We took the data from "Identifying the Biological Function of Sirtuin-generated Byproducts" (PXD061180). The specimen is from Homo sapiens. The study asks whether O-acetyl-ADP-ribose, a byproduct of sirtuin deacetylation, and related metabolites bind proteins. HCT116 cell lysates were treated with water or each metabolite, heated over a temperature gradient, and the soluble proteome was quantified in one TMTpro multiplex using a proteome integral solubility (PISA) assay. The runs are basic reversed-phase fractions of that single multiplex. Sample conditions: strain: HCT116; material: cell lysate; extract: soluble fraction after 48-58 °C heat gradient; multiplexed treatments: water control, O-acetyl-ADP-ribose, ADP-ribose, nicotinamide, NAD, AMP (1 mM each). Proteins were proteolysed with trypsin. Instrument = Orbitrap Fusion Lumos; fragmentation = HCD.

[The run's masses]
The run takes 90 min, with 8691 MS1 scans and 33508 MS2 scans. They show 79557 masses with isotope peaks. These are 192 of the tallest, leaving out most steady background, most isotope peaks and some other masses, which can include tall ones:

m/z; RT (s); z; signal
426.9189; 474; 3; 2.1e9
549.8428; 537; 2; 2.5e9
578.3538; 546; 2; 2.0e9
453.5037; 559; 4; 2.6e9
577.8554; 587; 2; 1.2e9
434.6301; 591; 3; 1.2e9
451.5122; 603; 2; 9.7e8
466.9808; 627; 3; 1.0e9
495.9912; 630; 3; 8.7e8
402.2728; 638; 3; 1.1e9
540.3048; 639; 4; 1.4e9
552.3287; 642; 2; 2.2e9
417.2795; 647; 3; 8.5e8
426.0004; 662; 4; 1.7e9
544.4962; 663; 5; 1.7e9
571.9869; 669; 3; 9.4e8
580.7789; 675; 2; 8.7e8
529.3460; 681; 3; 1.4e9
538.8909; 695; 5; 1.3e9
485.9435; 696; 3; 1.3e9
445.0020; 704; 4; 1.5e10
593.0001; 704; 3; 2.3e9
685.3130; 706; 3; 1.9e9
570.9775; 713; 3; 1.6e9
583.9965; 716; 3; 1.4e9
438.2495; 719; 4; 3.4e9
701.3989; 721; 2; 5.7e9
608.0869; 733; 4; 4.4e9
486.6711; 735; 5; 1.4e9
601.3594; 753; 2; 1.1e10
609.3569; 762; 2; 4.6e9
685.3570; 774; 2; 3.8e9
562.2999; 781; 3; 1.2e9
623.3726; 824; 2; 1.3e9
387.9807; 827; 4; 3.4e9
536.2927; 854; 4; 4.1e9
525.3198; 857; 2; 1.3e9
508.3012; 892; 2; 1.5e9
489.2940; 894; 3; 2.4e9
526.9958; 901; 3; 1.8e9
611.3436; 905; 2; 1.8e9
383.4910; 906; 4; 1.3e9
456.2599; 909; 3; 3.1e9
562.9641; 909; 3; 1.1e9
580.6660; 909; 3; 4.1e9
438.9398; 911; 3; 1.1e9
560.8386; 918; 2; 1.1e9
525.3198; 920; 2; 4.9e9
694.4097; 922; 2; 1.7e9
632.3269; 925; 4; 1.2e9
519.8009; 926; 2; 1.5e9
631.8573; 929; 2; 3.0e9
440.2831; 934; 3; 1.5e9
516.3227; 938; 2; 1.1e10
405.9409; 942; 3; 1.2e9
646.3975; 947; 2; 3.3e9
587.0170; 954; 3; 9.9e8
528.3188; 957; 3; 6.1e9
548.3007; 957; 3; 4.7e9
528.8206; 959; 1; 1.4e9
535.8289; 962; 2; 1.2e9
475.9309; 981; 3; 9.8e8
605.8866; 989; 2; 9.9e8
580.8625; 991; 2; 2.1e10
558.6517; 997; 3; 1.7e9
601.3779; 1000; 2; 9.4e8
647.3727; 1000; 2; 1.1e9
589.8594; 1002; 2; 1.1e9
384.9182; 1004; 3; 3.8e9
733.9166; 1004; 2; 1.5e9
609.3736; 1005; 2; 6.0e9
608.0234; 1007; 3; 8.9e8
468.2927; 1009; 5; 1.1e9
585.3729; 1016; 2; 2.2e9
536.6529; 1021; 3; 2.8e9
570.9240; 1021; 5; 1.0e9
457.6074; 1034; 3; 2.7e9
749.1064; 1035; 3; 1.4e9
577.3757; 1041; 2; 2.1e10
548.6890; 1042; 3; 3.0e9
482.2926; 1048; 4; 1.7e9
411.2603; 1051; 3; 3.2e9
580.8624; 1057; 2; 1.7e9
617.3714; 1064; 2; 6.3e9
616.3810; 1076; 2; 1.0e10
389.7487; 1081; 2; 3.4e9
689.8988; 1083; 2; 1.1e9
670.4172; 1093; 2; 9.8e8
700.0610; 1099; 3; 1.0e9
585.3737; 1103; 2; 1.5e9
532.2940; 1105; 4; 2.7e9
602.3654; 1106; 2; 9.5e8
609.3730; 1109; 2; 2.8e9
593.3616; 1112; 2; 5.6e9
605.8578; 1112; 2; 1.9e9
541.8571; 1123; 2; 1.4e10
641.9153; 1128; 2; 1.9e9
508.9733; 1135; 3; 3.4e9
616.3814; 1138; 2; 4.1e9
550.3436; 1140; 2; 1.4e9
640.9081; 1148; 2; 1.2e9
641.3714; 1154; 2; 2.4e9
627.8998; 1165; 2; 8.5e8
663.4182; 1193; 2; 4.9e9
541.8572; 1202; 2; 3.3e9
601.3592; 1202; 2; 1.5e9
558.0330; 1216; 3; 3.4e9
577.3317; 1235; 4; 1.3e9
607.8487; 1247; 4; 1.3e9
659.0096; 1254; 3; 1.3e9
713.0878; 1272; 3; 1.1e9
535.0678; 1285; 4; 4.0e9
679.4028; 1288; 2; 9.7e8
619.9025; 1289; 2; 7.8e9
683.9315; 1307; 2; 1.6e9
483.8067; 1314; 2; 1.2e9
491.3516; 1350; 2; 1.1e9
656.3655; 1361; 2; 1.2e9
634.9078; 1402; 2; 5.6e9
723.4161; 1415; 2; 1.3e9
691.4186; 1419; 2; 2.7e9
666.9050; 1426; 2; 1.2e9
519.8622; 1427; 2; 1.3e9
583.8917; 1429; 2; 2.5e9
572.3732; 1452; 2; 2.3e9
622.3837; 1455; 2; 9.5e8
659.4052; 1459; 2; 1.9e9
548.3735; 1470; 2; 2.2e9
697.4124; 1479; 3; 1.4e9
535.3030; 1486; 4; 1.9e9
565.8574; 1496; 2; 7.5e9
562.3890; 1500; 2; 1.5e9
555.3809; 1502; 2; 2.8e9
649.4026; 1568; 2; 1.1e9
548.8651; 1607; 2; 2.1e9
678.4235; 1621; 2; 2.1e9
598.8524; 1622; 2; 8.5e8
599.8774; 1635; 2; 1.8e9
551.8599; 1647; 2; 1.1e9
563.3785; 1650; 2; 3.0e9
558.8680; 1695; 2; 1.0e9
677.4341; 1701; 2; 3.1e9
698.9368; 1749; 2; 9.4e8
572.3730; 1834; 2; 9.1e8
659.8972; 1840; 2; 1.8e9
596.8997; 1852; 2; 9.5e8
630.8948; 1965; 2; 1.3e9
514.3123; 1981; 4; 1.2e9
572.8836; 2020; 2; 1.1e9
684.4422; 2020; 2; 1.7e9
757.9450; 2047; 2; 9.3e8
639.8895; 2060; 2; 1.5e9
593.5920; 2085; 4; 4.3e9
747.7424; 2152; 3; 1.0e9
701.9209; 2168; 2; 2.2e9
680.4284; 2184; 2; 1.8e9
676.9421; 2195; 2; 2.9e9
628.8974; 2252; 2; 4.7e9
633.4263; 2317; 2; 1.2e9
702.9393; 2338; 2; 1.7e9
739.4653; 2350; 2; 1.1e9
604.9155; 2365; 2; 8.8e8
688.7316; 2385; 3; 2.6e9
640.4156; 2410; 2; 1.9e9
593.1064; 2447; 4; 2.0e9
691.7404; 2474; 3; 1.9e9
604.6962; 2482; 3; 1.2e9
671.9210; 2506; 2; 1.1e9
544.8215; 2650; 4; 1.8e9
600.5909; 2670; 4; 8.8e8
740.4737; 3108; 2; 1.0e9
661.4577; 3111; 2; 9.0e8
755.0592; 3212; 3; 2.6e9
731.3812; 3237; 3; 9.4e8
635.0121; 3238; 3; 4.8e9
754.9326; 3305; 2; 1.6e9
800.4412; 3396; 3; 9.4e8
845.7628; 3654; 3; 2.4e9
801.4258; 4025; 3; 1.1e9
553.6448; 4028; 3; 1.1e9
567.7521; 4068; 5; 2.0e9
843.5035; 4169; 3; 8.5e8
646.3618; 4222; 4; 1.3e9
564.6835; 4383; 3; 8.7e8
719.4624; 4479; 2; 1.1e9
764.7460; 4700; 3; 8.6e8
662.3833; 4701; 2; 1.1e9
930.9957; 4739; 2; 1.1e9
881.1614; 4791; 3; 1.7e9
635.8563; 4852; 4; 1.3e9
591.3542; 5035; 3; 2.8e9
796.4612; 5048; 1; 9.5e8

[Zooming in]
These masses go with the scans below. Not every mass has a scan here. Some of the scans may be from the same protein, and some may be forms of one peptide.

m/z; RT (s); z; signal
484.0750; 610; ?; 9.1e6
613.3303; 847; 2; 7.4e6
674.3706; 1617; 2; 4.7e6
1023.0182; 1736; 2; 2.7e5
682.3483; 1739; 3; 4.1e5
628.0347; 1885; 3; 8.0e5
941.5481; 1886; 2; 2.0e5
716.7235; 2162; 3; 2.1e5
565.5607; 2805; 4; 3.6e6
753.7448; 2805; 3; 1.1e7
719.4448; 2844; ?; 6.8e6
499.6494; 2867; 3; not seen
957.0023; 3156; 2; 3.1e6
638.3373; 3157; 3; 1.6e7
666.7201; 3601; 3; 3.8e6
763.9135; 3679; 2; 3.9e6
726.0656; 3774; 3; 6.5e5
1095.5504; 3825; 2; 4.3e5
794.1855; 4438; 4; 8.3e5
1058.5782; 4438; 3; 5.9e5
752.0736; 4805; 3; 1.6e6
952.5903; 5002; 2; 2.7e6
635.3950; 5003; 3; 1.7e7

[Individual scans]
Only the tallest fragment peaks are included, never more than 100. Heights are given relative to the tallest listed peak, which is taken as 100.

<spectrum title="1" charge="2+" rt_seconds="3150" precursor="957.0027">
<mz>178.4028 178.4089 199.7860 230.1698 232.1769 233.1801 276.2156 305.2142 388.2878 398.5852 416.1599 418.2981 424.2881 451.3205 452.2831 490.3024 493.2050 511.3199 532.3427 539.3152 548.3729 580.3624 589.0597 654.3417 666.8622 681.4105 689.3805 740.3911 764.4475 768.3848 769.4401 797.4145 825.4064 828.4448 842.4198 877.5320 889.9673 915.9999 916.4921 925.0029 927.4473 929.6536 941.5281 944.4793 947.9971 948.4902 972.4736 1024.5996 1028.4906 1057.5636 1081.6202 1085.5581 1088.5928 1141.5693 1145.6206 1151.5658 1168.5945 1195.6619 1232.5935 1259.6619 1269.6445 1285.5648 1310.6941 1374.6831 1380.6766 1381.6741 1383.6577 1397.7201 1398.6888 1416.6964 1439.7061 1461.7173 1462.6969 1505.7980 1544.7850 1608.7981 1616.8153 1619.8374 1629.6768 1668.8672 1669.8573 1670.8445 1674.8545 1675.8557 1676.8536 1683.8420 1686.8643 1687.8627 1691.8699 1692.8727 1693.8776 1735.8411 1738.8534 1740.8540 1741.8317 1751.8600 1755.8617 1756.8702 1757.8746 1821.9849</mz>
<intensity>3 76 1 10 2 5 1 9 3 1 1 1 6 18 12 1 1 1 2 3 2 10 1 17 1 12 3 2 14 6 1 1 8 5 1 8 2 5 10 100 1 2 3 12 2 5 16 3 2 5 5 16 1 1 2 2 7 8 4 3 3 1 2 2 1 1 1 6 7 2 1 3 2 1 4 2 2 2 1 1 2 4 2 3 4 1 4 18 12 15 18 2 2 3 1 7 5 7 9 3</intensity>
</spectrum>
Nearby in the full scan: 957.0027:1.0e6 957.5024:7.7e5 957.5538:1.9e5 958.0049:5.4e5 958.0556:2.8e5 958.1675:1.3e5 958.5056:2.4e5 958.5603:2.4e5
Peptide candidates:
1. (+304.21)-FSDNGFLM(+15.99)TEK(+304.21) | 0.99
Peak identities: 451.32 -> y1+, 580.36 -> y2+, 681.41 -> y3+, 828.44 -> y4+, 941.53 -> y5+, 1088.59 -> y6+, 1145.62 -> y7+, 1259.66 -> y8+, 1374.68 -> y9+, 1461.72 -> y10+, 452.28 -> b1+, 539.32 -> b2+, 654.34 -> b3+, 768.38 -> b4+, 825.41 -> b5+, 972.47 -> b6+, 1085.56 -> b7+, 1232.59 -> b8+, 1462.70 -> b10+, 764.45 -> y4-CH4SO+, 877.53 -> y5-CH4SO+, 1024.60 -> y6-CH4SO+, 1081.62 -> y7-CH4SO+, 1195.66 -> y8-CH4SO+, 1310.69 -> y9-CH4SO+, 1397.72 -> y10-CH4SO+, 1168.59 -> b8-CH4SO+, 1269.64 -> b9-CH4SO+, 1398.69 -> b10-CH4SO+, 424.29 -> a1+, 511.32 -> a2+, 740.39 -> a4+, 797.41 -> a5+, 944.48 -> a6+, 1057.56 -> a7+, 925.00 -> parent-CH4SO++, 948.00 -> parent-H2O++, 948.49 -> parent-NH3++, 305.21 -> whole tag

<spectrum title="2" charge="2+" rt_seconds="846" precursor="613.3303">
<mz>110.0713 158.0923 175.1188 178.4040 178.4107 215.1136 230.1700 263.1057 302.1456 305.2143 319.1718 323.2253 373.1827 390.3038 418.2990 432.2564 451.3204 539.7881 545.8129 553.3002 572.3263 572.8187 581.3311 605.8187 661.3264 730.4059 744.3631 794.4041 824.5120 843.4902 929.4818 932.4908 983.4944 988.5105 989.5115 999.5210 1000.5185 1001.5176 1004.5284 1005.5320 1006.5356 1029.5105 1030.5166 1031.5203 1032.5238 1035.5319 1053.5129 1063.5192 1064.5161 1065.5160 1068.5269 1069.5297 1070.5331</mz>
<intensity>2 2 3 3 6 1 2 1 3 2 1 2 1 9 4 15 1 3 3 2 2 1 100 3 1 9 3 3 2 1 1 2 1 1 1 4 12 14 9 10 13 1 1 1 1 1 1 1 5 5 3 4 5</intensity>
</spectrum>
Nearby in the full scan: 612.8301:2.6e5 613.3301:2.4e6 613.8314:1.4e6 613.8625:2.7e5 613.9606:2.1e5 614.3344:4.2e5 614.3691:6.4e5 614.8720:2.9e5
Peptide candidates:
1. (+304.21)-IM(+15.99)NDLSGR | 0.90
Peak identities: 175.12 -> y1+, 319.17 -> y3+, 432.26 -> y4+, 661.33 -> y6+, 418.30 -> b1+, 794.40 -> b4+, 158.09 -> y1-NH3+, 215.11 -> y2-NH3+, 302.15 -> y3-NH3+, 744.36 -> y7-CH4SO+, 730.41 -> b4-CH4SO+, 843.49 -> b5-CH4SO+, 390.30 -> a1+, 581.33 -> parent-CH4SO++, 305.21 -> whole tag

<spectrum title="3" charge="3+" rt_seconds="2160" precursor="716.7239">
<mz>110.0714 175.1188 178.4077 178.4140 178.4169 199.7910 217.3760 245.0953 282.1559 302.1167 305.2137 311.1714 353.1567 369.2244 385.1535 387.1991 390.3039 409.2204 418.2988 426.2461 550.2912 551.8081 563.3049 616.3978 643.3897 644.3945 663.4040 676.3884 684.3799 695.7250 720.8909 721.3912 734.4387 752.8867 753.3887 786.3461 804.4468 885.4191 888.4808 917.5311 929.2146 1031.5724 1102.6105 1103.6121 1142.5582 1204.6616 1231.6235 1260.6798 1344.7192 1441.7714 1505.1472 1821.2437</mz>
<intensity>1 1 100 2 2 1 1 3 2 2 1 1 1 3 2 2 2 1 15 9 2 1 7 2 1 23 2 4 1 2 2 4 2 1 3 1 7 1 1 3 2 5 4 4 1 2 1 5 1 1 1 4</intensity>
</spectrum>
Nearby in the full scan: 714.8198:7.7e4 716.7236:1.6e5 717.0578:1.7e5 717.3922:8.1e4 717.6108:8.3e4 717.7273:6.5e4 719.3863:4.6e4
Peptide candidates:
1. (+304.21)-LPEPM(+15.99)GTANIQLHGPPR | 0.95
Peak identities: 175.12 -> y1+, 369.22 -> y3+, 426.25 -> y4+, 563.30 -> y5+, 282.16 -> y5++, 676.39 -> y6+, 804.45 -> y7+, 917.53 -> y8+, 1031.57 -> y9+, 1102.61 -> y10+, 551.81 -> y10++, 1260.68 -> y12+, 752.89 -> y14++, 418.30 -> b1+, 644.39 -> b3+, 888.48 -> b5+, 1231.62 -> b9+, 1344.72 -> b10+, 409.22 -> y4-NH3+, 720.89 -> y14-CH4SO++, 390.30 -> a1+, 616.40 -> a3+, 302.12 -> internal PM(+15.99)G, 110.07 -> immonium H, 305.21 -> whole tag, 1103.61 -> y10+ M+1

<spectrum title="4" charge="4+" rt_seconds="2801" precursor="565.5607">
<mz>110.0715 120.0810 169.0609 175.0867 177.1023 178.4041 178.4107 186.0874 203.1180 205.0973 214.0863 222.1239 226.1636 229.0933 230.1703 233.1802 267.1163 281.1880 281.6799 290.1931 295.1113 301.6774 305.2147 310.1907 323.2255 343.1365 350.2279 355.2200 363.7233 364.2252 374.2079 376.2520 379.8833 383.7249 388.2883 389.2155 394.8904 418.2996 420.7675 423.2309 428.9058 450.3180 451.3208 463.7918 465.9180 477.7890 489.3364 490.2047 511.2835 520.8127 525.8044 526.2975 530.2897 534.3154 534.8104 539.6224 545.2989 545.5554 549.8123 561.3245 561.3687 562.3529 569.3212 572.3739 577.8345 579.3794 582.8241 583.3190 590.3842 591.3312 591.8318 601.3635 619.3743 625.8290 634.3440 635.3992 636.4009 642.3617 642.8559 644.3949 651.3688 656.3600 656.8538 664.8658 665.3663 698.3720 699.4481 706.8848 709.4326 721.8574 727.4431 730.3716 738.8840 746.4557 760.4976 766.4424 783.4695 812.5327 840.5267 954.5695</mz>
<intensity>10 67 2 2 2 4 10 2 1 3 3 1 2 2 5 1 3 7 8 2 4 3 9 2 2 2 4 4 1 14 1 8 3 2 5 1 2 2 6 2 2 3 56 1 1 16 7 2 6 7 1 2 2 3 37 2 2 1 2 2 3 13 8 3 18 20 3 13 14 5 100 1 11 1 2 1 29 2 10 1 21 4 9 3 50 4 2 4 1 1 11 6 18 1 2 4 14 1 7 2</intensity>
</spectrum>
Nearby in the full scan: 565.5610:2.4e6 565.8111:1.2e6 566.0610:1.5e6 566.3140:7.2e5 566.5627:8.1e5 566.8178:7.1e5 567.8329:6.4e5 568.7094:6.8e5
Peptide candidates:
1. (+304.21)-AITHLNNNFM(+15.99)FGQK(+304.21) | 0.99
Peak identities: 451.32 -> y1+, 226.16 -> y1++, 579.38 -> y2+, 290.19 -> y2++, 636.40 -> y3+, 783.47 -> y4+, 376.25 -> b1+, 489.34 -> b2+, 590.38 -> b3+, 727.44 -> b4+, 364.23 -> b4++, 840.53 -> b5+, 420.77 -> b5++, 954.57 -> b6+, 477.79 -> b6++, 534.81 -> b7++, 591.83 -> b8++, 665.37 -> b9++, 738.88 -> b10++, 561.37 -> y2-H2O+, 562.35 -> y2-NH3+, 281.68 -> y2-NH3++, 619.37 -> y3-NH3+, 310.19 -> y3-NH3++, 766.44 -> y4-NH3+, 383.72 -> y4-NH3++, 572.37 -> b3-H2O+, 709.43 -> b4-H2O+, 355.22 -> b4-H2O++, 525.80 -> b7-H2O++, 526.30 -> b7-NH3++, 582.82 -> b8-H2O++, 583.32 -> b8-NH3++, 656.36 -> b9-H2O++, 656.85 -> b9-NH3++, 730.37 -> b10-NH3++, 699.45 -> a4+, 812.53 -> a5+, 177.10 -> internal FG-CO, 186.09 -> internal GQ, 205.10 -> internal FG, 229.09 -> internal NN, 267.12 -> internal FM(+15.99)-CO, 295.11 -> internal FM(+15.99), 343.14 -> internal NNN, 490.20 -> internal NNNF, 110.07 -> immonium H, 120.08 -> immonium F, 305.21 -> whole tag

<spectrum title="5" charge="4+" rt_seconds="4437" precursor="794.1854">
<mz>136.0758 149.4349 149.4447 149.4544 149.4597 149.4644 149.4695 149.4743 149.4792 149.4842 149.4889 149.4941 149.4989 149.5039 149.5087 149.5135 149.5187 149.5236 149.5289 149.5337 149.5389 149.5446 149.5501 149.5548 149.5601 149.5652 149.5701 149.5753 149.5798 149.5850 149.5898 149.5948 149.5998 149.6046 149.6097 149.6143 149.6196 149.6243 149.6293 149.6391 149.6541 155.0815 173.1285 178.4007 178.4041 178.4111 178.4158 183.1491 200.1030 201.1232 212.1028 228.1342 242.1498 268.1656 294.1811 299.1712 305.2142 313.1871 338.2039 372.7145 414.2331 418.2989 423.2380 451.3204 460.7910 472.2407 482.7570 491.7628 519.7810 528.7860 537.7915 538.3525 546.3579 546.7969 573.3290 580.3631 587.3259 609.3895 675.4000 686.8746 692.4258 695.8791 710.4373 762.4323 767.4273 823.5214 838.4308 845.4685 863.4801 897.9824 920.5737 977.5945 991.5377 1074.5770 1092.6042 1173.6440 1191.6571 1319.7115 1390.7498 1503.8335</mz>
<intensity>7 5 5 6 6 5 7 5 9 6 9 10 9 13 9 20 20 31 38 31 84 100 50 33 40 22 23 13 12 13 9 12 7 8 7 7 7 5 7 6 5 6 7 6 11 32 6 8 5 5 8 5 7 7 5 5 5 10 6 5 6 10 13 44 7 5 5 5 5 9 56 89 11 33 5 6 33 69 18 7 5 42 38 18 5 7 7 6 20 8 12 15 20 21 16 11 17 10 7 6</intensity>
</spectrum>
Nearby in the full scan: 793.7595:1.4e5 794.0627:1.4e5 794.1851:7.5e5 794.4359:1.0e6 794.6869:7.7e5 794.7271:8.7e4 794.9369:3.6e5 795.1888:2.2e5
Peptide candidates:
1. (+304.21)-LQESTQTVQALQYSTVDGPLTASK(+304.21) | 0.99
Peak identities: 451.32 -> y1+, 538.35 -> y2+, 609.39 -> y3+, 710.44 -> y4+, 823.52 -> y5+, 920.57 -> y6+, 460.79 -> y6++, 977.59 -> y7+, 418.30 -> b1+, 546.36 -> b2+, 675.40 -> b3+, 762.43 -> b4+, 863.48 -> b5+, 991.54 -> b6+, 1191.66 -> b8+, 1319.71 -> b9+, 1390.75 -> b10+, 1503.83 -> b11+, 692.43 -> y4-H2O+, 845.47 -> b5-H2O+, 1074.58 -> b7-H2O+, 1173.64 -> b8-H2O+, 268.17 -> internal GPL, 299.17 -> internal VQA, 313.19 -> internal QAL, 136.08 -> immonium Y, 305.21 -> whole tag

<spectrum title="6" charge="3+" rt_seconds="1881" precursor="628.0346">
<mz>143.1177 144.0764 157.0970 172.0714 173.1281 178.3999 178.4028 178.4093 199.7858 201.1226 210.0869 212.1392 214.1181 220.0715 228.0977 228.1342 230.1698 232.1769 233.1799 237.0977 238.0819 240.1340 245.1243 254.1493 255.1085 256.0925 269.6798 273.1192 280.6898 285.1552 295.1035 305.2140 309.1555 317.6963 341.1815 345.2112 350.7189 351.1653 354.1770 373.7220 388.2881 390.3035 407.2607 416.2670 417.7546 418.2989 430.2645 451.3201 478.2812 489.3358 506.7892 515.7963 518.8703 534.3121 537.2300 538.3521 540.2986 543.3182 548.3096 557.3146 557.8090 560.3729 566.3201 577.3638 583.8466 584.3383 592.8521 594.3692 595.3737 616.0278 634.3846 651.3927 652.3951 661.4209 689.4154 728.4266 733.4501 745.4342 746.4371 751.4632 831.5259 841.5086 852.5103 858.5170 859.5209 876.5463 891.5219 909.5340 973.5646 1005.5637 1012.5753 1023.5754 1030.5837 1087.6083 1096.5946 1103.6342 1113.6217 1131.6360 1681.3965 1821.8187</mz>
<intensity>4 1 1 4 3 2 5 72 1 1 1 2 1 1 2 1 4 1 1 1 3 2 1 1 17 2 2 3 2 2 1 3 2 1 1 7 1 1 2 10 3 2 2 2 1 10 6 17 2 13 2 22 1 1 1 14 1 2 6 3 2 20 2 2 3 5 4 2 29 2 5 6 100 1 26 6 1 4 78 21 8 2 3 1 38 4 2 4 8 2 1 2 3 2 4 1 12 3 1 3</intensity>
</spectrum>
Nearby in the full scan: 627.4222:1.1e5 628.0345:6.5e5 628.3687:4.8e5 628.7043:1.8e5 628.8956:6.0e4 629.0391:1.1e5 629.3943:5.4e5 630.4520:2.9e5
Peptide candidates:
1. (+304.21)-IAAEGINGTVGGSK(+304.21) | 0.99
Peak identities: 451.32 -> y1+, 538.35 -> y2+, 269.68 -> y2++, 595.37 -> y3+, 652.40 -> y4+, 751.46 -> y5+, 852.51 -> y6+, 909.53 -> y7+, 1023.58 -> y8+, 418.30 -> b1+, 489.34 -> b2+, 560.37 -> b3+, 689.42 -> b4+, 746.44 -> b5+, 859.52 -> b6+, 973.56 -> b7+, 1030.58 -> b8+, 1131.64 -> b9+, 577.36 -> y3-H2O+, 634.38 -> y4-H2O+, 317.70 -> y4-H2O++, 733.45 -> y5-H2O+, 417.75 -> y6-H2O++, 891.52 -> y7-H2O+, 1005.56 -> y8-H2O+, 728.43 -> b5-H2O+, 841.51 -> b6-H2O+, 1012.58 -> b8-H2O+, 1113.62 -> b9-H2O+, 390.30 -> a1+, 661.42 -> a4+, 831.53 -> a6+, 1103.63 -> a9+, 144.08 -> internal NG-CO, 157.10 -> internal VG, 172.07 -> internal NG, 173.13 -> internal TV-CO, 201.12 -> internal TV, 214.12 -> internal VGG, 228.13 -> internal IN, 255.11 -> internal NGT-H2O, 273.12 -> internal NGT, 285.16 -> internal GIN, 305.21 -> whole tag

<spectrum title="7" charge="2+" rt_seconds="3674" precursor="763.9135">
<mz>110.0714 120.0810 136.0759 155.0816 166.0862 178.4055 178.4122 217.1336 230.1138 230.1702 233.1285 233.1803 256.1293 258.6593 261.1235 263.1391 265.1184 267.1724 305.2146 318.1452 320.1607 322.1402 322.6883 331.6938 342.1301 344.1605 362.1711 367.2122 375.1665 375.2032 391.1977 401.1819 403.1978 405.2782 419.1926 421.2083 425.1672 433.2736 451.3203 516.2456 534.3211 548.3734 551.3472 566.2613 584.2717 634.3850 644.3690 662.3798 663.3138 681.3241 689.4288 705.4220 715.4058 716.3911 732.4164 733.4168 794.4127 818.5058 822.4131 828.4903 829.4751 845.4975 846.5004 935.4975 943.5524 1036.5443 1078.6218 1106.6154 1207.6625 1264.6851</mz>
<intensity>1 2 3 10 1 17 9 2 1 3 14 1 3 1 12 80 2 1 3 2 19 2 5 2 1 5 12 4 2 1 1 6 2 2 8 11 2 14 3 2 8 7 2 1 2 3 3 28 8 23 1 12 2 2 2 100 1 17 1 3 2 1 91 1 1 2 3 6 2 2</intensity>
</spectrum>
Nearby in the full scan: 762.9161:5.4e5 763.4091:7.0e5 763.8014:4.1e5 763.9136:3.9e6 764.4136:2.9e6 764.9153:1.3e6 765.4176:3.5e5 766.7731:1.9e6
Peptide candidates:
1. (+304.21)-QTQAIPYTGPF | 0.99
Peak identities: 166.09 -> y1+, 263.14 -> y2+, 320.16 -> y3+, 421.21 -> y4+, 584.27 -> y5+, 681.32 -> y6+, 794.41 -> y7+, 433.27 -> b1+, 534.32 -> b2+, 662.38 -> b3+, 733.42 -> b4+, 846.50 -> b5+, 943.55 -> b6+, 1106.62 -> b7+, 1207.66 -> b8+, 1264.69 -> b9+, 403.20 -> y4-H2O+, 566.26 -> y5-H2O+, 663.31 -> y6-H2O+, 644.37 -> b3-H2O+, 715.41 -> b4-H2O+, 716.39 -> b4-NH3+, 828.49 -> b5-H2O+, 829.48 -> b5-NH3+, 405.28 -> a1+, 634.39 -> a3+, 705.42 -> a4+, 818.51 -> a5+, 1078.62 -> a7+, 155.08 -> internal GP, 230.11 -> internal TQ, 233.13 -> internal PY-CO, 256.13 -> internal TGP, 261.12 -> internal PY, 265.12 -> internal YT, 322.14 -> internal YTG, 344.16 -> internal PYT-H2O, 362.17 -> internal PYT, 419.19 -> internal PYTG, 516.25 -> internal PYTGP, 120.08 -> immonium F, 136.08 -> immonium Y, 305.21 -> whole tag

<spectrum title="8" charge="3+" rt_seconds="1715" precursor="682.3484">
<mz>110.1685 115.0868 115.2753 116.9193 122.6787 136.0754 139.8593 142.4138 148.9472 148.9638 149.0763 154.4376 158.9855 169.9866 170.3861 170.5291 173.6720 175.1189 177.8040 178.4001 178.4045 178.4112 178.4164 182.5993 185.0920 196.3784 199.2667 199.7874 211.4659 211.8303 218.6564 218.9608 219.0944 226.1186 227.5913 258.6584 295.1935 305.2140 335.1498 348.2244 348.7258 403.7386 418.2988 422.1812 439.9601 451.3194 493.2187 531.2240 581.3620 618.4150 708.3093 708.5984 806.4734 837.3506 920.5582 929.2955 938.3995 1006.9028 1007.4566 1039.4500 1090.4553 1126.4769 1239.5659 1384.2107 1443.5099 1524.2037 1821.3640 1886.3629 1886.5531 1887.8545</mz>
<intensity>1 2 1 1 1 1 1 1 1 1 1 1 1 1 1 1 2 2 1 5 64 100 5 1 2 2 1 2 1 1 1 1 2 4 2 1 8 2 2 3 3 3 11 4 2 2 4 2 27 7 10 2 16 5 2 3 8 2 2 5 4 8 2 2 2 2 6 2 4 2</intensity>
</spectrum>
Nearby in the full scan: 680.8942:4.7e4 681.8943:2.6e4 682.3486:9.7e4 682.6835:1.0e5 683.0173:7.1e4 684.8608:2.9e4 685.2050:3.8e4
Peptide candidates:
1. (+304.21)-IYPQLSTTESQASC(+57.02)R | 0.99
Peak identities: 175.12 -> y1+, 335.15 -> y2+, 422.18 -> y3+, 493.22 -> y4+, 708.31 -> y6+, 837.35 -> y7+, 938.40 -> y8+, 1039.45 -> y9+, 1126.48 -> y10+, 1239.57 -> y11+, 418.30 -> b1+, 581.36 -> b2+, 806.47 -> b4+, 136.08 -> immonium Y, 305.21 -> whole tag

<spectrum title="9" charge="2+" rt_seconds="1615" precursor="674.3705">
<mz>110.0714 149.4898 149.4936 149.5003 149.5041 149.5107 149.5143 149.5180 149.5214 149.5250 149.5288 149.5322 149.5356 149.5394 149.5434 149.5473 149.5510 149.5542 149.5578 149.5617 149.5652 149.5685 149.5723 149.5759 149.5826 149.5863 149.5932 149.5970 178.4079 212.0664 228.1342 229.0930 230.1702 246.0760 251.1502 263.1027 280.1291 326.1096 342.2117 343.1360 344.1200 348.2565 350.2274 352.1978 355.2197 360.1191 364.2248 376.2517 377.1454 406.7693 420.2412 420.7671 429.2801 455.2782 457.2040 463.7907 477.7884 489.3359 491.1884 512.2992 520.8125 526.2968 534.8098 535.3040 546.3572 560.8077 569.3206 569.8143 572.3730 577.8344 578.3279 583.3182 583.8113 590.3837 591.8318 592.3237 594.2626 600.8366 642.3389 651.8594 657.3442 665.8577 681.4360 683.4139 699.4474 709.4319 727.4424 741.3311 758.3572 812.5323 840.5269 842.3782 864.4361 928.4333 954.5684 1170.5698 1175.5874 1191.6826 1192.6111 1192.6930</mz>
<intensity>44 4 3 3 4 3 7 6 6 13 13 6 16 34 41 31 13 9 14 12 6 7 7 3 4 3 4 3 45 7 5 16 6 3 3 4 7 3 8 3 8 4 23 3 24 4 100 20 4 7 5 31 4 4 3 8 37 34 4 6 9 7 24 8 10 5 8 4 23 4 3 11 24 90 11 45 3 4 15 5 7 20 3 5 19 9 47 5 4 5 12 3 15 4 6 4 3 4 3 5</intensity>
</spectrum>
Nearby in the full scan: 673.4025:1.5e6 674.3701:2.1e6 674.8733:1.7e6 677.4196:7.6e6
Against scan 4, the neutral mass is about 911.49 Da lighter. Recurring here: scan 4's b4+, b4++, b5+, b5++, b6+, b6++, b7++ and b8++.
Peptide candidates:
1. (+304.21)-AITHLNNNF | 0.99
Peak identities: 280.13 -> y2+, 758.36 -> y6+, 376.25 -> b1+, 489.34 -> b2+, 590.38 -> b3+, 727.44 -> b4+, 364.22 -> b4++, 840.53 -> b5+, 420.77 -> b5++, 954.57 -> b6+, 477.79 -> b6++, 534.81 -> b7++, 591.83 -> b8++, 263.10 -> y2-NH3+, 377.15 -> y3-NH3+, 491.19 -> y4-NH3+, 741.33 -> y6-NH3+, 842.38 -> y7-NH3+, 572.37 -> b3-H2O+, 709.43 -> b4-H2O+, 355.22 -> b4-H2O++, 526.30 -> b7-NH3++, 583.32 -> b8-NH3++, 348.26 -> a1+, 699.45 -> a4+, 812.53 -> a5+, 665.86 -> parent-NH3++, 228.13 -> internal LN, 229.09 -> internal NN, 251.15 -> internal HL, 343.14 -> internal NNN, 352.20 -> internal ITH, 110.07 -> immonium H

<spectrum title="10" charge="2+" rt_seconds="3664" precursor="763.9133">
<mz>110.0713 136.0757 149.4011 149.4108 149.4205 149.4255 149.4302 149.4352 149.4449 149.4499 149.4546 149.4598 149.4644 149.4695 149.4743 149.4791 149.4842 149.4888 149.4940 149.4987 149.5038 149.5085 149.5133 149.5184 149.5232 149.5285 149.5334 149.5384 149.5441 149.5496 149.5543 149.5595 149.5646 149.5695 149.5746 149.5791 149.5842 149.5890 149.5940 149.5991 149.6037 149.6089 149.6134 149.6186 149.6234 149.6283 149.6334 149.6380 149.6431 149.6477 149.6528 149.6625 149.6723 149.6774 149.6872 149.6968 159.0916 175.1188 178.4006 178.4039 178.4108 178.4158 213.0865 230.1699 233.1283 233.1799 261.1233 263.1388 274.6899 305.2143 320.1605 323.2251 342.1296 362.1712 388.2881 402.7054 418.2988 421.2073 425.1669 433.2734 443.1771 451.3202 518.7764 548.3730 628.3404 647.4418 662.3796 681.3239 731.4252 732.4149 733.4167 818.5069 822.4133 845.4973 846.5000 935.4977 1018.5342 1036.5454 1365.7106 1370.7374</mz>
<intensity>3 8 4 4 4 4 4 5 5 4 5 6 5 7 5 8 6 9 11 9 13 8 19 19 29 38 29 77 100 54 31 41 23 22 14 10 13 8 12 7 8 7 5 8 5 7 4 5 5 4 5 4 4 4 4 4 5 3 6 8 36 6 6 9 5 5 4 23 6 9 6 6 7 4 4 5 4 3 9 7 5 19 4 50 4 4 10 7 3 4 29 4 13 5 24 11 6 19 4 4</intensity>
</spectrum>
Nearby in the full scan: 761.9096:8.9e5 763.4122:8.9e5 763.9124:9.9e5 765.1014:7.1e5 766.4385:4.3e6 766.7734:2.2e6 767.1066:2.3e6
The same precursor as scan 7 and at about the same time. The peaks in common include that scan's b1+, b3+, b4+, b5+, y2+, y3+, y4+ and y6+.
Peptide candidates:
1. (+304.21)-QTQAIPYTGPF | 0.55
Peak identities: 263.14 -> y2+, 320.16 -> y3+, 421.21 -> y4+, 681.32 -> y6+, 433.27 -> b1+, 662.38 -> b3+, 733.42 -> b4+, 846.50 -> b5+, 818.51 -> a5+, 136.08 -> immonium Y, 305.21 -> whole tag

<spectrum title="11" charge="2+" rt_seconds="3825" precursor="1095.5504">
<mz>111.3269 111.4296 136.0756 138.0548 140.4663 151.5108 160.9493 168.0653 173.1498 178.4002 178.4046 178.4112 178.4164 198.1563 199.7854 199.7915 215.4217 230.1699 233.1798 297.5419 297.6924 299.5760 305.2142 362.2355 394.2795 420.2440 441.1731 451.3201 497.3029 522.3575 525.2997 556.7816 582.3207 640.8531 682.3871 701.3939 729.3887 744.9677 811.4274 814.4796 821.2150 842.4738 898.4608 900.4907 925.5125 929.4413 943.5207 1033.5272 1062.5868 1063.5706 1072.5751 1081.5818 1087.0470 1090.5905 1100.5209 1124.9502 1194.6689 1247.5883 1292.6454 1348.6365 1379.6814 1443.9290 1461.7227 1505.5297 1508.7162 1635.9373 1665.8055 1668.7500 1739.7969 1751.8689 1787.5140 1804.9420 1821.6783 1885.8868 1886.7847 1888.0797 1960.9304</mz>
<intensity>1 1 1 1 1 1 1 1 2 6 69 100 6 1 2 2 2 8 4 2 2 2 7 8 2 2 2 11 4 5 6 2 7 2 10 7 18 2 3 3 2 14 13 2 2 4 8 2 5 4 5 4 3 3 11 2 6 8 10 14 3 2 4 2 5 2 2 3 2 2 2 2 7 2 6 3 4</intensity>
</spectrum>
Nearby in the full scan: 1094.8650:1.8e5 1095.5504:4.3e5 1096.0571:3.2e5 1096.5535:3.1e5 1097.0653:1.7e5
Peptide candidates:
1. (+304.21)-GYGFITFSDSEC(+57.02)AK(+304.21) | 0.99
Peak identities: 451.32 -> y1+, 522.36 -> y2+, 682.39 -> y3+, 811.43 -> y4+, 898.46 -> y5+, 1100.52 -> y7+, 1247.59 -> y8+, 1348.64 -> y9+, 1461.72 -> y10+, 1665.81 -> y12+, 362.24 -> b1+, 525.30 -> b2+, 582.32 -> b3+, 729.39 -> b4+, 842.47 -> b5+, 943.52 -> b6+, 1090.59 -> b7+, 1292.65 -> b9+, 1379.68 -> b10+, 1508.72 -> b11+, 1668.75 -> b12+, 1739.80 -> b13+, 925.51 -> b6-H2O+, 1072.58 -> b7-H2O+, 497.30 -> a2+, 701.39 -> a4+, 814.48 -> a5+, 1062.59 -> a7+, 1087.05 -> parent-NH3++, 136.08 -> immonium Y, 305.21 -> whole tag

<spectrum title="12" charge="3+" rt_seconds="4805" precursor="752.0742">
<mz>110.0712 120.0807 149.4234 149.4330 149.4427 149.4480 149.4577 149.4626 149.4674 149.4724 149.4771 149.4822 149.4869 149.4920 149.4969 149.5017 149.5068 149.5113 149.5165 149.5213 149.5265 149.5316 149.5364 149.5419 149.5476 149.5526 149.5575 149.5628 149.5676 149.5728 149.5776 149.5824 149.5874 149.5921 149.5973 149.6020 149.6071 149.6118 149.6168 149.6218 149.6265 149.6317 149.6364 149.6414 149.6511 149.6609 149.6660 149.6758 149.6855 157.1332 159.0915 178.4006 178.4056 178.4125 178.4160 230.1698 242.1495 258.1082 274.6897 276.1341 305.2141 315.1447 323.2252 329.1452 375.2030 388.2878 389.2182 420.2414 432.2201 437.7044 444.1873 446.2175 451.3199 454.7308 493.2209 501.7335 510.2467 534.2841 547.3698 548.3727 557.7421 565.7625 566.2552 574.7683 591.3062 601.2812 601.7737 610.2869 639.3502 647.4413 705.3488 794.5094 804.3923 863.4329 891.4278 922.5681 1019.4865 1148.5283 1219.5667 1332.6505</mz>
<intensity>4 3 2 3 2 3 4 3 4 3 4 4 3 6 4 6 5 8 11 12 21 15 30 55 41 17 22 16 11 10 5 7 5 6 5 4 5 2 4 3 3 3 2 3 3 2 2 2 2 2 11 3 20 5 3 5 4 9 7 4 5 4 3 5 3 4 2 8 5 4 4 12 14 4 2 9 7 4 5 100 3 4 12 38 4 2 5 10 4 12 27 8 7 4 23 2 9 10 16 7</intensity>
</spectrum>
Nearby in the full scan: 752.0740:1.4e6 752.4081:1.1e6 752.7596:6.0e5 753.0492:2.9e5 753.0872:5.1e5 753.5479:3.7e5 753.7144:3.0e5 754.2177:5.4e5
Peptide candidates:
1. (+304.21)-N(+0.98)NGNWQEALQFVPK(+304.21) | 0.90
2. (+304.21)-NN(+0.98)GNWQEALQFVPK(+304.21) | 0.10
Peak identities for the first candidate: 451.32 -> y1+, 548.37 -> y2+, 274.69 -> y2++, 647.44 -> y3+, 794.51 -> y4+, 922.57 -> y5+, 420.24 -> b1+, 534.28 -> b2+, 591.31 -> b3+, 705.35 -> b4+, 891.43 -> b5+, 1019.49 -> b6+, 1148.53 -> b7+, 1219.57 -> b8+, 1332.65 -> b9+, 863.43 -> a5+, 329.15 -> internal QEA, 375.20 -> internal QFV, 389.22 -> internal LQF, 444.19 -> internal WQE, 120.08 -> immonium F, 159.09 -> immonium W, 305.21 -> whole tag

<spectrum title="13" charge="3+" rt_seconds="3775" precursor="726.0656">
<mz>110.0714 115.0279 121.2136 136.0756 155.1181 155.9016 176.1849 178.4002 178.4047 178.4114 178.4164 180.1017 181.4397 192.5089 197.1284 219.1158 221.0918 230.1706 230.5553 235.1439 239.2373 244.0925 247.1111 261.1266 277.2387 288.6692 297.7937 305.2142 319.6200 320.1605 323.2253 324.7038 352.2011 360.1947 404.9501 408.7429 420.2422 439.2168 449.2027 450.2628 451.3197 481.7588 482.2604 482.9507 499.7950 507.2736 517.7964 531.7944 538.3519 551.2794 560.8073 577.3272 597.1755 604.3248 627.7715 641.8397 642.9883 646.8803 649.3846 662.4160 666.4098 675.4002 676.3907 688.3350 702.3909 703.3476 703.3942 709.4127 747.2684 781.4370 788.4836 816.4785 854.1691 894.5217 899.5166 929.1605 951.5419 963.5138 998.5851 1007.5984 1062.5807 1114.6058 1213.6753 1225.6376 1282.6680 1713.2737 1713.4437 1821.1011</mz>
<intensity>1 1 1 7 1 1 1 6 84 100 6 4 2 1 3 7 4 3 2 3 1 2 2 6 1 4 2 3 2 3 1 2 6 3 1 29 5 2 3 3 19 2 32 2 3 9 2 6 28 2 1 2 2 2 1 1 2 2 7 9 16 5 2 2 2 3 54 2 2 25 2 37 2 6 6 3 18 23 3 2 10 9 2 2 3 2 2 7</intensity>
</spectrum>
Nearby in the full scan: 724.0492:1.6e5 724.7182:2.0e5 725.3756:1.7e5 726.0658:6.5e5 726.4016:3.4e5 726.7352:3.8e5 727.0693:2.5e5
Peptide candidates:
1. (+304.21)-DSPVLM(+15.99)VYGLDQSK(+304.21) | 0.99
Peak identities: 451.32 -> y1+, 538.35 -> y2+, 666.41 -> y3+, 781.44 -> y4+, 894.52 -> y5+, 951.54 -> y6+, 1114.61 -> y7+, 1213.68 -> y8+, 420.24 -> b1+, 507.27 -> b2+, 604.32 -> b3+, 703.39 -> b4+, 816.48 -> b5+, 963.51 -> b6+, 1062.58 -> b7+, 1225.64 -> b8+, 1282.67 -> b9+, 649.38 -> y3-NH3+, 324.70 -> y3-H2O++, 899.52 -> b6-CH4SO+, 998.59 -> b7-CH4SO+, 675.40 -> a4+, 788.48 -> a5+, 197.13 -> internal PV, 219.12 -> internal M(+15.99)V-CO, 221.09 -> internal YG, 244.09 -> internal DQ, 247.11 -> internal M(+15.99)V, 261.13 -> internal LM(+15.99), 320.16 -> internal VYG, 360.19 -> internal VLM(+15.99), 449.20 -> internal YGLD, 136.08 -> immonium Y, 305.21 -> whole tag

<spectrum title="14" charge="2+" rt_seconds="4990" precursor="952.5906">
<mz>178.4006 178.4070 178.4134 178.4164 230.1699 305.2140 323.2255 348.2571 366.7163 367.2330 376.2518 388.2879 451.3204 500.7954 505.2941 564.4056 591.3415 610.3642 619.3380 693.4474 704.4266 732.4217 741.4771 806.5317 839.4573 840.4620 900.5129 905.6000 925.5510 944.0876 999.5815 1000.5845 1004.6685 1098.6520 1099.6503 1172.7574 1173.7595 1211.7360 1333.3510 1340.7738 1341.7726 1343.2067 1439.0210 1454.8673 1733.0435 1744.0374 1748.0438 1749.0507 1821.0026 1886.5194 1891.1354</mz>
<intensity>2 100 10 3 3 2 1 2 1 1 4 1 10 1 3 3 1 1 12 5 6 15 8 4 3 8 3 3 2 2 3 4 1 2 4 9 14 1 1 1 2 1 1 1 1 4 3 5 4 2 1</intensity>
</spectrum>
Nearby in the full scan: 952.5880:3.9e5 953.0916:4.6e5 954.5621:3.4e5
Peptide candidates:
1. (+304.21)-AENIPAVVIEIK(+304.21) | 0.99
Peak identities: 451.32 -> y1+, 564.41 -> y2+, 693.45 -> y3+, 806.53 -> y4+, 905.60 -> y5+, 1004.67 -> y6+, 1172.76 -> y8+, 376.25 -> b1+, 505.29 -> b2+, 619.34 -> b3+, 732.42 -> b4+, 900.51 -> b6+, 999.58 -> b7+, 1098.65 -> b8+, 1211.74 -> b9+, 1340.77 -> b10+, 348.26 -> a1+, 591.34 -> a3+, 704.43 -> a4+, 367.23 -> internal PAVV, 305.21 -> whole tag, 1000.58 -> b7+ M+1, 1173.76 -> y8+ M+1

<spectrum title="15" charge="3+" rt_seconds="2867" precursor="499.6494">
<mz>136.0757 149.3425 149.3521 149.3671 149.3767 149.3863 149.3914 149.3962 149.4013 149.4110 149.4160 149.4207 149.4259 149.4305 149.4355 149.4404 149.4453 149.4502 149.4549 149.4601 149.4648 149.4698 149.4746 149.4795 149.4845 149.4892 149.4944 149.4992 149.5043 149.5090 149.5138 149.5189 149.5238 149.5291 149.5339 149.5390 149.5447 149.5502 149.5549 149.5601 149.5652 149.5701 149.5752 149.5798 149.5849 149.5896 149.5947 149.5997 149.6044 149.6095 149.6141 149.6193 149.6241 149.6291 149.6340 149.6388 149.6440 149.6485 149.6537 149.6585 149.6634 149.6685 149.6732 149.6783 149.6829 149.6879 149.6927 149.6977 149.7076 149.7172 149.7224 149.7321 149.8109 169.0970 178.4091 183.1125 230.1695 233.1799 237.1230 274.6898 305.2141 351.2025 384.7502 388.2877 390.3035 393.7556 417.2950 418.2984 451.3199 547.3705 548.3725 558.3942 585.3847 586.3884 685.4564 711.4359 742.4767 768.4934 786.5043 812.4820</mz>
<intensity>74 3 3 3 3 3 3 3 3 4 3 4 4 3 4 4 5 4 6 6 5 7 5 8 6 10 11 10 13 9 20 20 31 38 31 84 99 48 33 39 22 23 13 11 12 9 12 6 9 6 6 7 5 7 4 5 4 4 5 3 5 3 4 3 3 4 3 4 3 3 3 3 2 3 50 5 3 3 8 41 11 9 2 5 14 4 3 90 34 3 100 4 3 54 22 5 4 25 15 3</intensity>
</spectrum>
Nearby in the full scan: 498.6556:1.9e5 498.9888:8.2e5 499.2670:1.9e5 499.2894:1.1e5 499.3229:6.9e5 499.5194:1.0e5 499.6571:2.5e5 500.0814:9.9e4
Peptide candidates:
1. (+304.21)-IPAVTYPK(+304.21) | 0.99
Peak identities: 451.32 -> y1+, 548.37 -> y2+, 274.69 -> y2++, 711.44 -> y3+, 812.48 -> y4+, 418.30 -> b1+, 586.39 -> b3+, 685.46 -> b4+, 786.50 -> b5+, 768.49 -> b5-H2O+, 390.30 -> a1+, 558.39 -> a3+, 136.08 -> immonium Y, 305.21 -> whole tag

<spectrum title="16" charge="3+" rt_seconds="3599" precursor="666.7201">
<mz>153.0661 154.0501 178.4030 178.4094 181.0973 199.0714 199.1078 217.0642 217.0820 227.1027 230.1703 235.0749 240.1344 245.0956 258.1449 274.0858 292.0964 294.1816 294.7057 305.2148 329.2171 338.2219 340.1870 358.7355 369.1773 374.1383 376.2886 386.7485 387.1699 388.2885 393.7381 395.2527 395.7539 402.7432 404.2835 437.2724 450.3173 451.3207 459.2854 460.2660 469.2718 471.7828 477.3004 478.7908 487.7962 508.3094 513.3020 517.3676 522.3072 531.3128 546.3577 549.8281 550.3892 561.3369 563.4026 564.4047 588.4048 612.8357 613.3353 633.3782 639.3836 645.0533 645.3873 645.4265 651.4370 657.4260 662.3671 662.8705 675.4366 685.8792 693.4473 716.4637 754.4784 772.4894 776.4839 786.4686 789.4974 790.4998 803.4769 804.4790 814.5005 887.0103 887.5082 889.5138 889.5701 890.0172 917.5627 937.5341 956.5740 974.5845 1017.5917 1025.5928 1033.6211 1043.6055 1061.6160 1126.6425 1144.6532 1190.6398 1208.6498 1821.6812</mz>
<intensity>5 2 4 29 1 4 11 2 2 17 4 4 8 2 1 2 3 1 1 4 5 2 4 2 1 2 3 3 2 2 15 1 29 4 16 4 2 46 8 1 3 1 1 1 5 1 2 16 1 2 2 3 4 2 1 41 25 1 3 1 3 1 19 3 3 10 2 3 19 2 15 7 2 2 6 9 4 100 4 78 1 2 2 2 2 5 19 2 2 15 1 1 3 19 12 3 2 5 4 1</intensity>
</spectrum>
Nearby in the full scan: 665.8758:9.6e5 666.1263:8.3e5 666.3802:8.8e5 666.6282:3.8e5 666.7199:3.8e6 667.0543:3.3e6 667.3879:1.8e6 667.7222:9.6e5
Peptide candidates:
1. (+304.21)-VIASELGSM(+15.99)PELK(+304.21) | 0.99
Peak identities: 451.32 -> y1+, 564.40 -> y2+, 693.45 -> y3+, 790.50 -> y4+, 395.75 -> y4++, 937.53 -> y5+, 469.27 -> y5++, 662.37 -> y9++, 404.28 -> b1+, 517.37 -> b2+, 588.40 -> b3+, 675.44 -> b4+, 804.48 -> b5+, 917.56 -> b6+, 974.58 -> b7+, 1061.62 -> b8+, 1208.65 -> b9+, 338.22 -> y3-H2O++, 772.49 -> y4-H2O+, 386.75 -> y4-H2O++, 437.27 -> y5-CH4SO++, 460.27 -> y5-H2O++, 1017.59 -> y7-CH4SO+, 657.43 -> b4-H2O+, 786.47 -> b5-H2O+, 956.57 -> b7-H2O+, 1043.61 -> b8-H2O+, 1144.65 -> b9-CH4SO+, 1190.64 -> b9-H2O+, 376.29 -> a1+, 776.48 -> a5+, 889.57 -> a6+, 1033.62 -> a8+, 645.39 -> parent-CH4SO+++, 199.07 -> internal SE-H2O, 199.11 -> internal PE-CO, 217.06 -> internal SM(+15.99)-H2O, 217.08 -> internal SE, 227.10 -> internal PE, 235.07 -> internal SM(+15.99), 240.13 -> internal LGS-H2O, 245.10 -> internal M(+15.99)P, 258.14 -> internal LGS, 274.09 -> internal GSM(+15.99)-H2O, 292.10 -> internal GSM(+15.99), 340.19 -> internal PEL, 374.14 -> internal M(+15.99)PE, 305.21 -> whole tag, 662.87 -> y9++ M+1

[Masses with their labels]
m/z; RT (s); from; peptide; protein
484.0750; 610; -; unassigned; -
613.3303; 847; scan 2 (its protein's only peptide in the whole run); (+304.21)-IM(+15.99)NDLSGR; REEP6 (rests on one peptide)
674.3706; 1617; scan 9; (+304.21)-AITHLNNNF; HNRNPL
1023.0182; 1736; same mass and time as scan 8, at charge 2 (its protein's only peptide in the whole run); (+304.21)-IYPQLSTTESQASC(+57.02)R; MYO9B (rests on one peptide)
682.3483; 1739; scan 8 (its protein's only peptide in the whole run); (+304.21)-IYPQLSTTESQASC(+57.02)R; MYO9B (rests on one peptide)
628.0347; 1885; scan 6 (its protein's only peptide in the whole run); (+304.21)-IAAEGINGTVGGSK(+304.21); TSTD2 (rests on one peptide)
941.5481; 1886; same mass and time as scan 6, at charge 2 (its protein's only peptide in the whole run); (+304.21)-IAAEGINGTVGGSK(+304.21); TSTD2 (rests on one peptide)
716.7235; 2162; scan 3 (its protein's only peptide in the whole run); (+304.21)-LPEPM(+15.99)GTANIQLHGPPR; BSG (rests on one peptide)
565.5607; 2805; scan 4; (+304.21)-AITHLNNNFM(+15.99)FGQK(+304.21); HNRNPL
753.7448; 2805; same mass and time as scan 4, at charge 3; (+304.21)-AITHLNNNFM(+15.99)FGQK(+304.21); HNRNPL
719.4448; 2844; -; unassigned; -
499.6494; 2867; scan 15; (+304.21)-IPAVTYPK(+304.21); TRMT10C
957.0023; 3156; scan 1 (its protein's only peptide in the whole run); (+304.21)-FSDNGFLM(+15.99)TEK(+304.21); MANBA (rests on one peptide)
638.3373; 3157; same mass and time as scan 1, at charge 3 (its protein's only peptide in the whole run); (+304.21)-FSDNGFLM(+15.99)TEK(+304.21); MANBA (rests on one peptide)
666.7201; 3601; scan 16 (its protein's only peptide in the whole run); (+304.21)-VIASELGSM(+15.99)PELK(+304.21); LARS1 (rests on one peptide)
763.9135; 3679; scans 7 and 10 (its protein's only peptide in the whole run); (+304.21)-QTQAIPYTGPF; CPSF3 (rests on one peptide)
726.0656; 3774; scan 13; (+304.21)-DSPVLM(+15.99)VYGLDQSK(+304.21); HNRNPL
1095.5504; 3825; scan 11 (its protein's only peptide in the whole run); (+304.21)-GYGFITFSDSEC(+57.02)AK(+304.21); RBM39 (rests on one peptide)
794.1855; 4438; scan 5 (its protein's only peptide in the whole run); (+304.21)-LQESTQTVQALQYSTVDGPLTASK(+304.21); CDC42BPA (rests on one peptide)
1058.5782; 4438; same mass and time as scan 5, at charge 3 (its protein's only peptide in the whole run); (+304.21)-LQESTQTVQALQYSTVDGPLTASK(+304.21); CDC42BPA (rests on one peptide)
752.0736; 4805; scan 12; (+304.21)-N(+0.98)NGNWQEALQFVPK(+304.21) (site uncertain); TRMT10C
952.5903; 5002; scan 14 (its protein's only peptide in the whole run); (+304.21)-AENIPAVVIEIK(+304.21); SLC30A1 (rests on one peptide)
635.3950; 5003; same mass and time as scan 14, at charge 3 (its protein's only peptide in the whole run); (+304.21)-AENIPAVVIEIK(+304.21); SLC30A1 (rests on one peptide)

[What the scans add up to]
- Scans 4, 9 and 13: 3 peptides of Heterogeneous nuclear ribonucleoprotein L (HNRNPL, P14866). These scans cover residues 380-393 and 435-448 of its 589 residues.
- Scans 12 and 15: 2 peptides of tRNA methyltransferase 10 homolog C (TRMT10C, Q7L0Y3). These scans cover residues 44-51 and 365-378 of its 403 residues.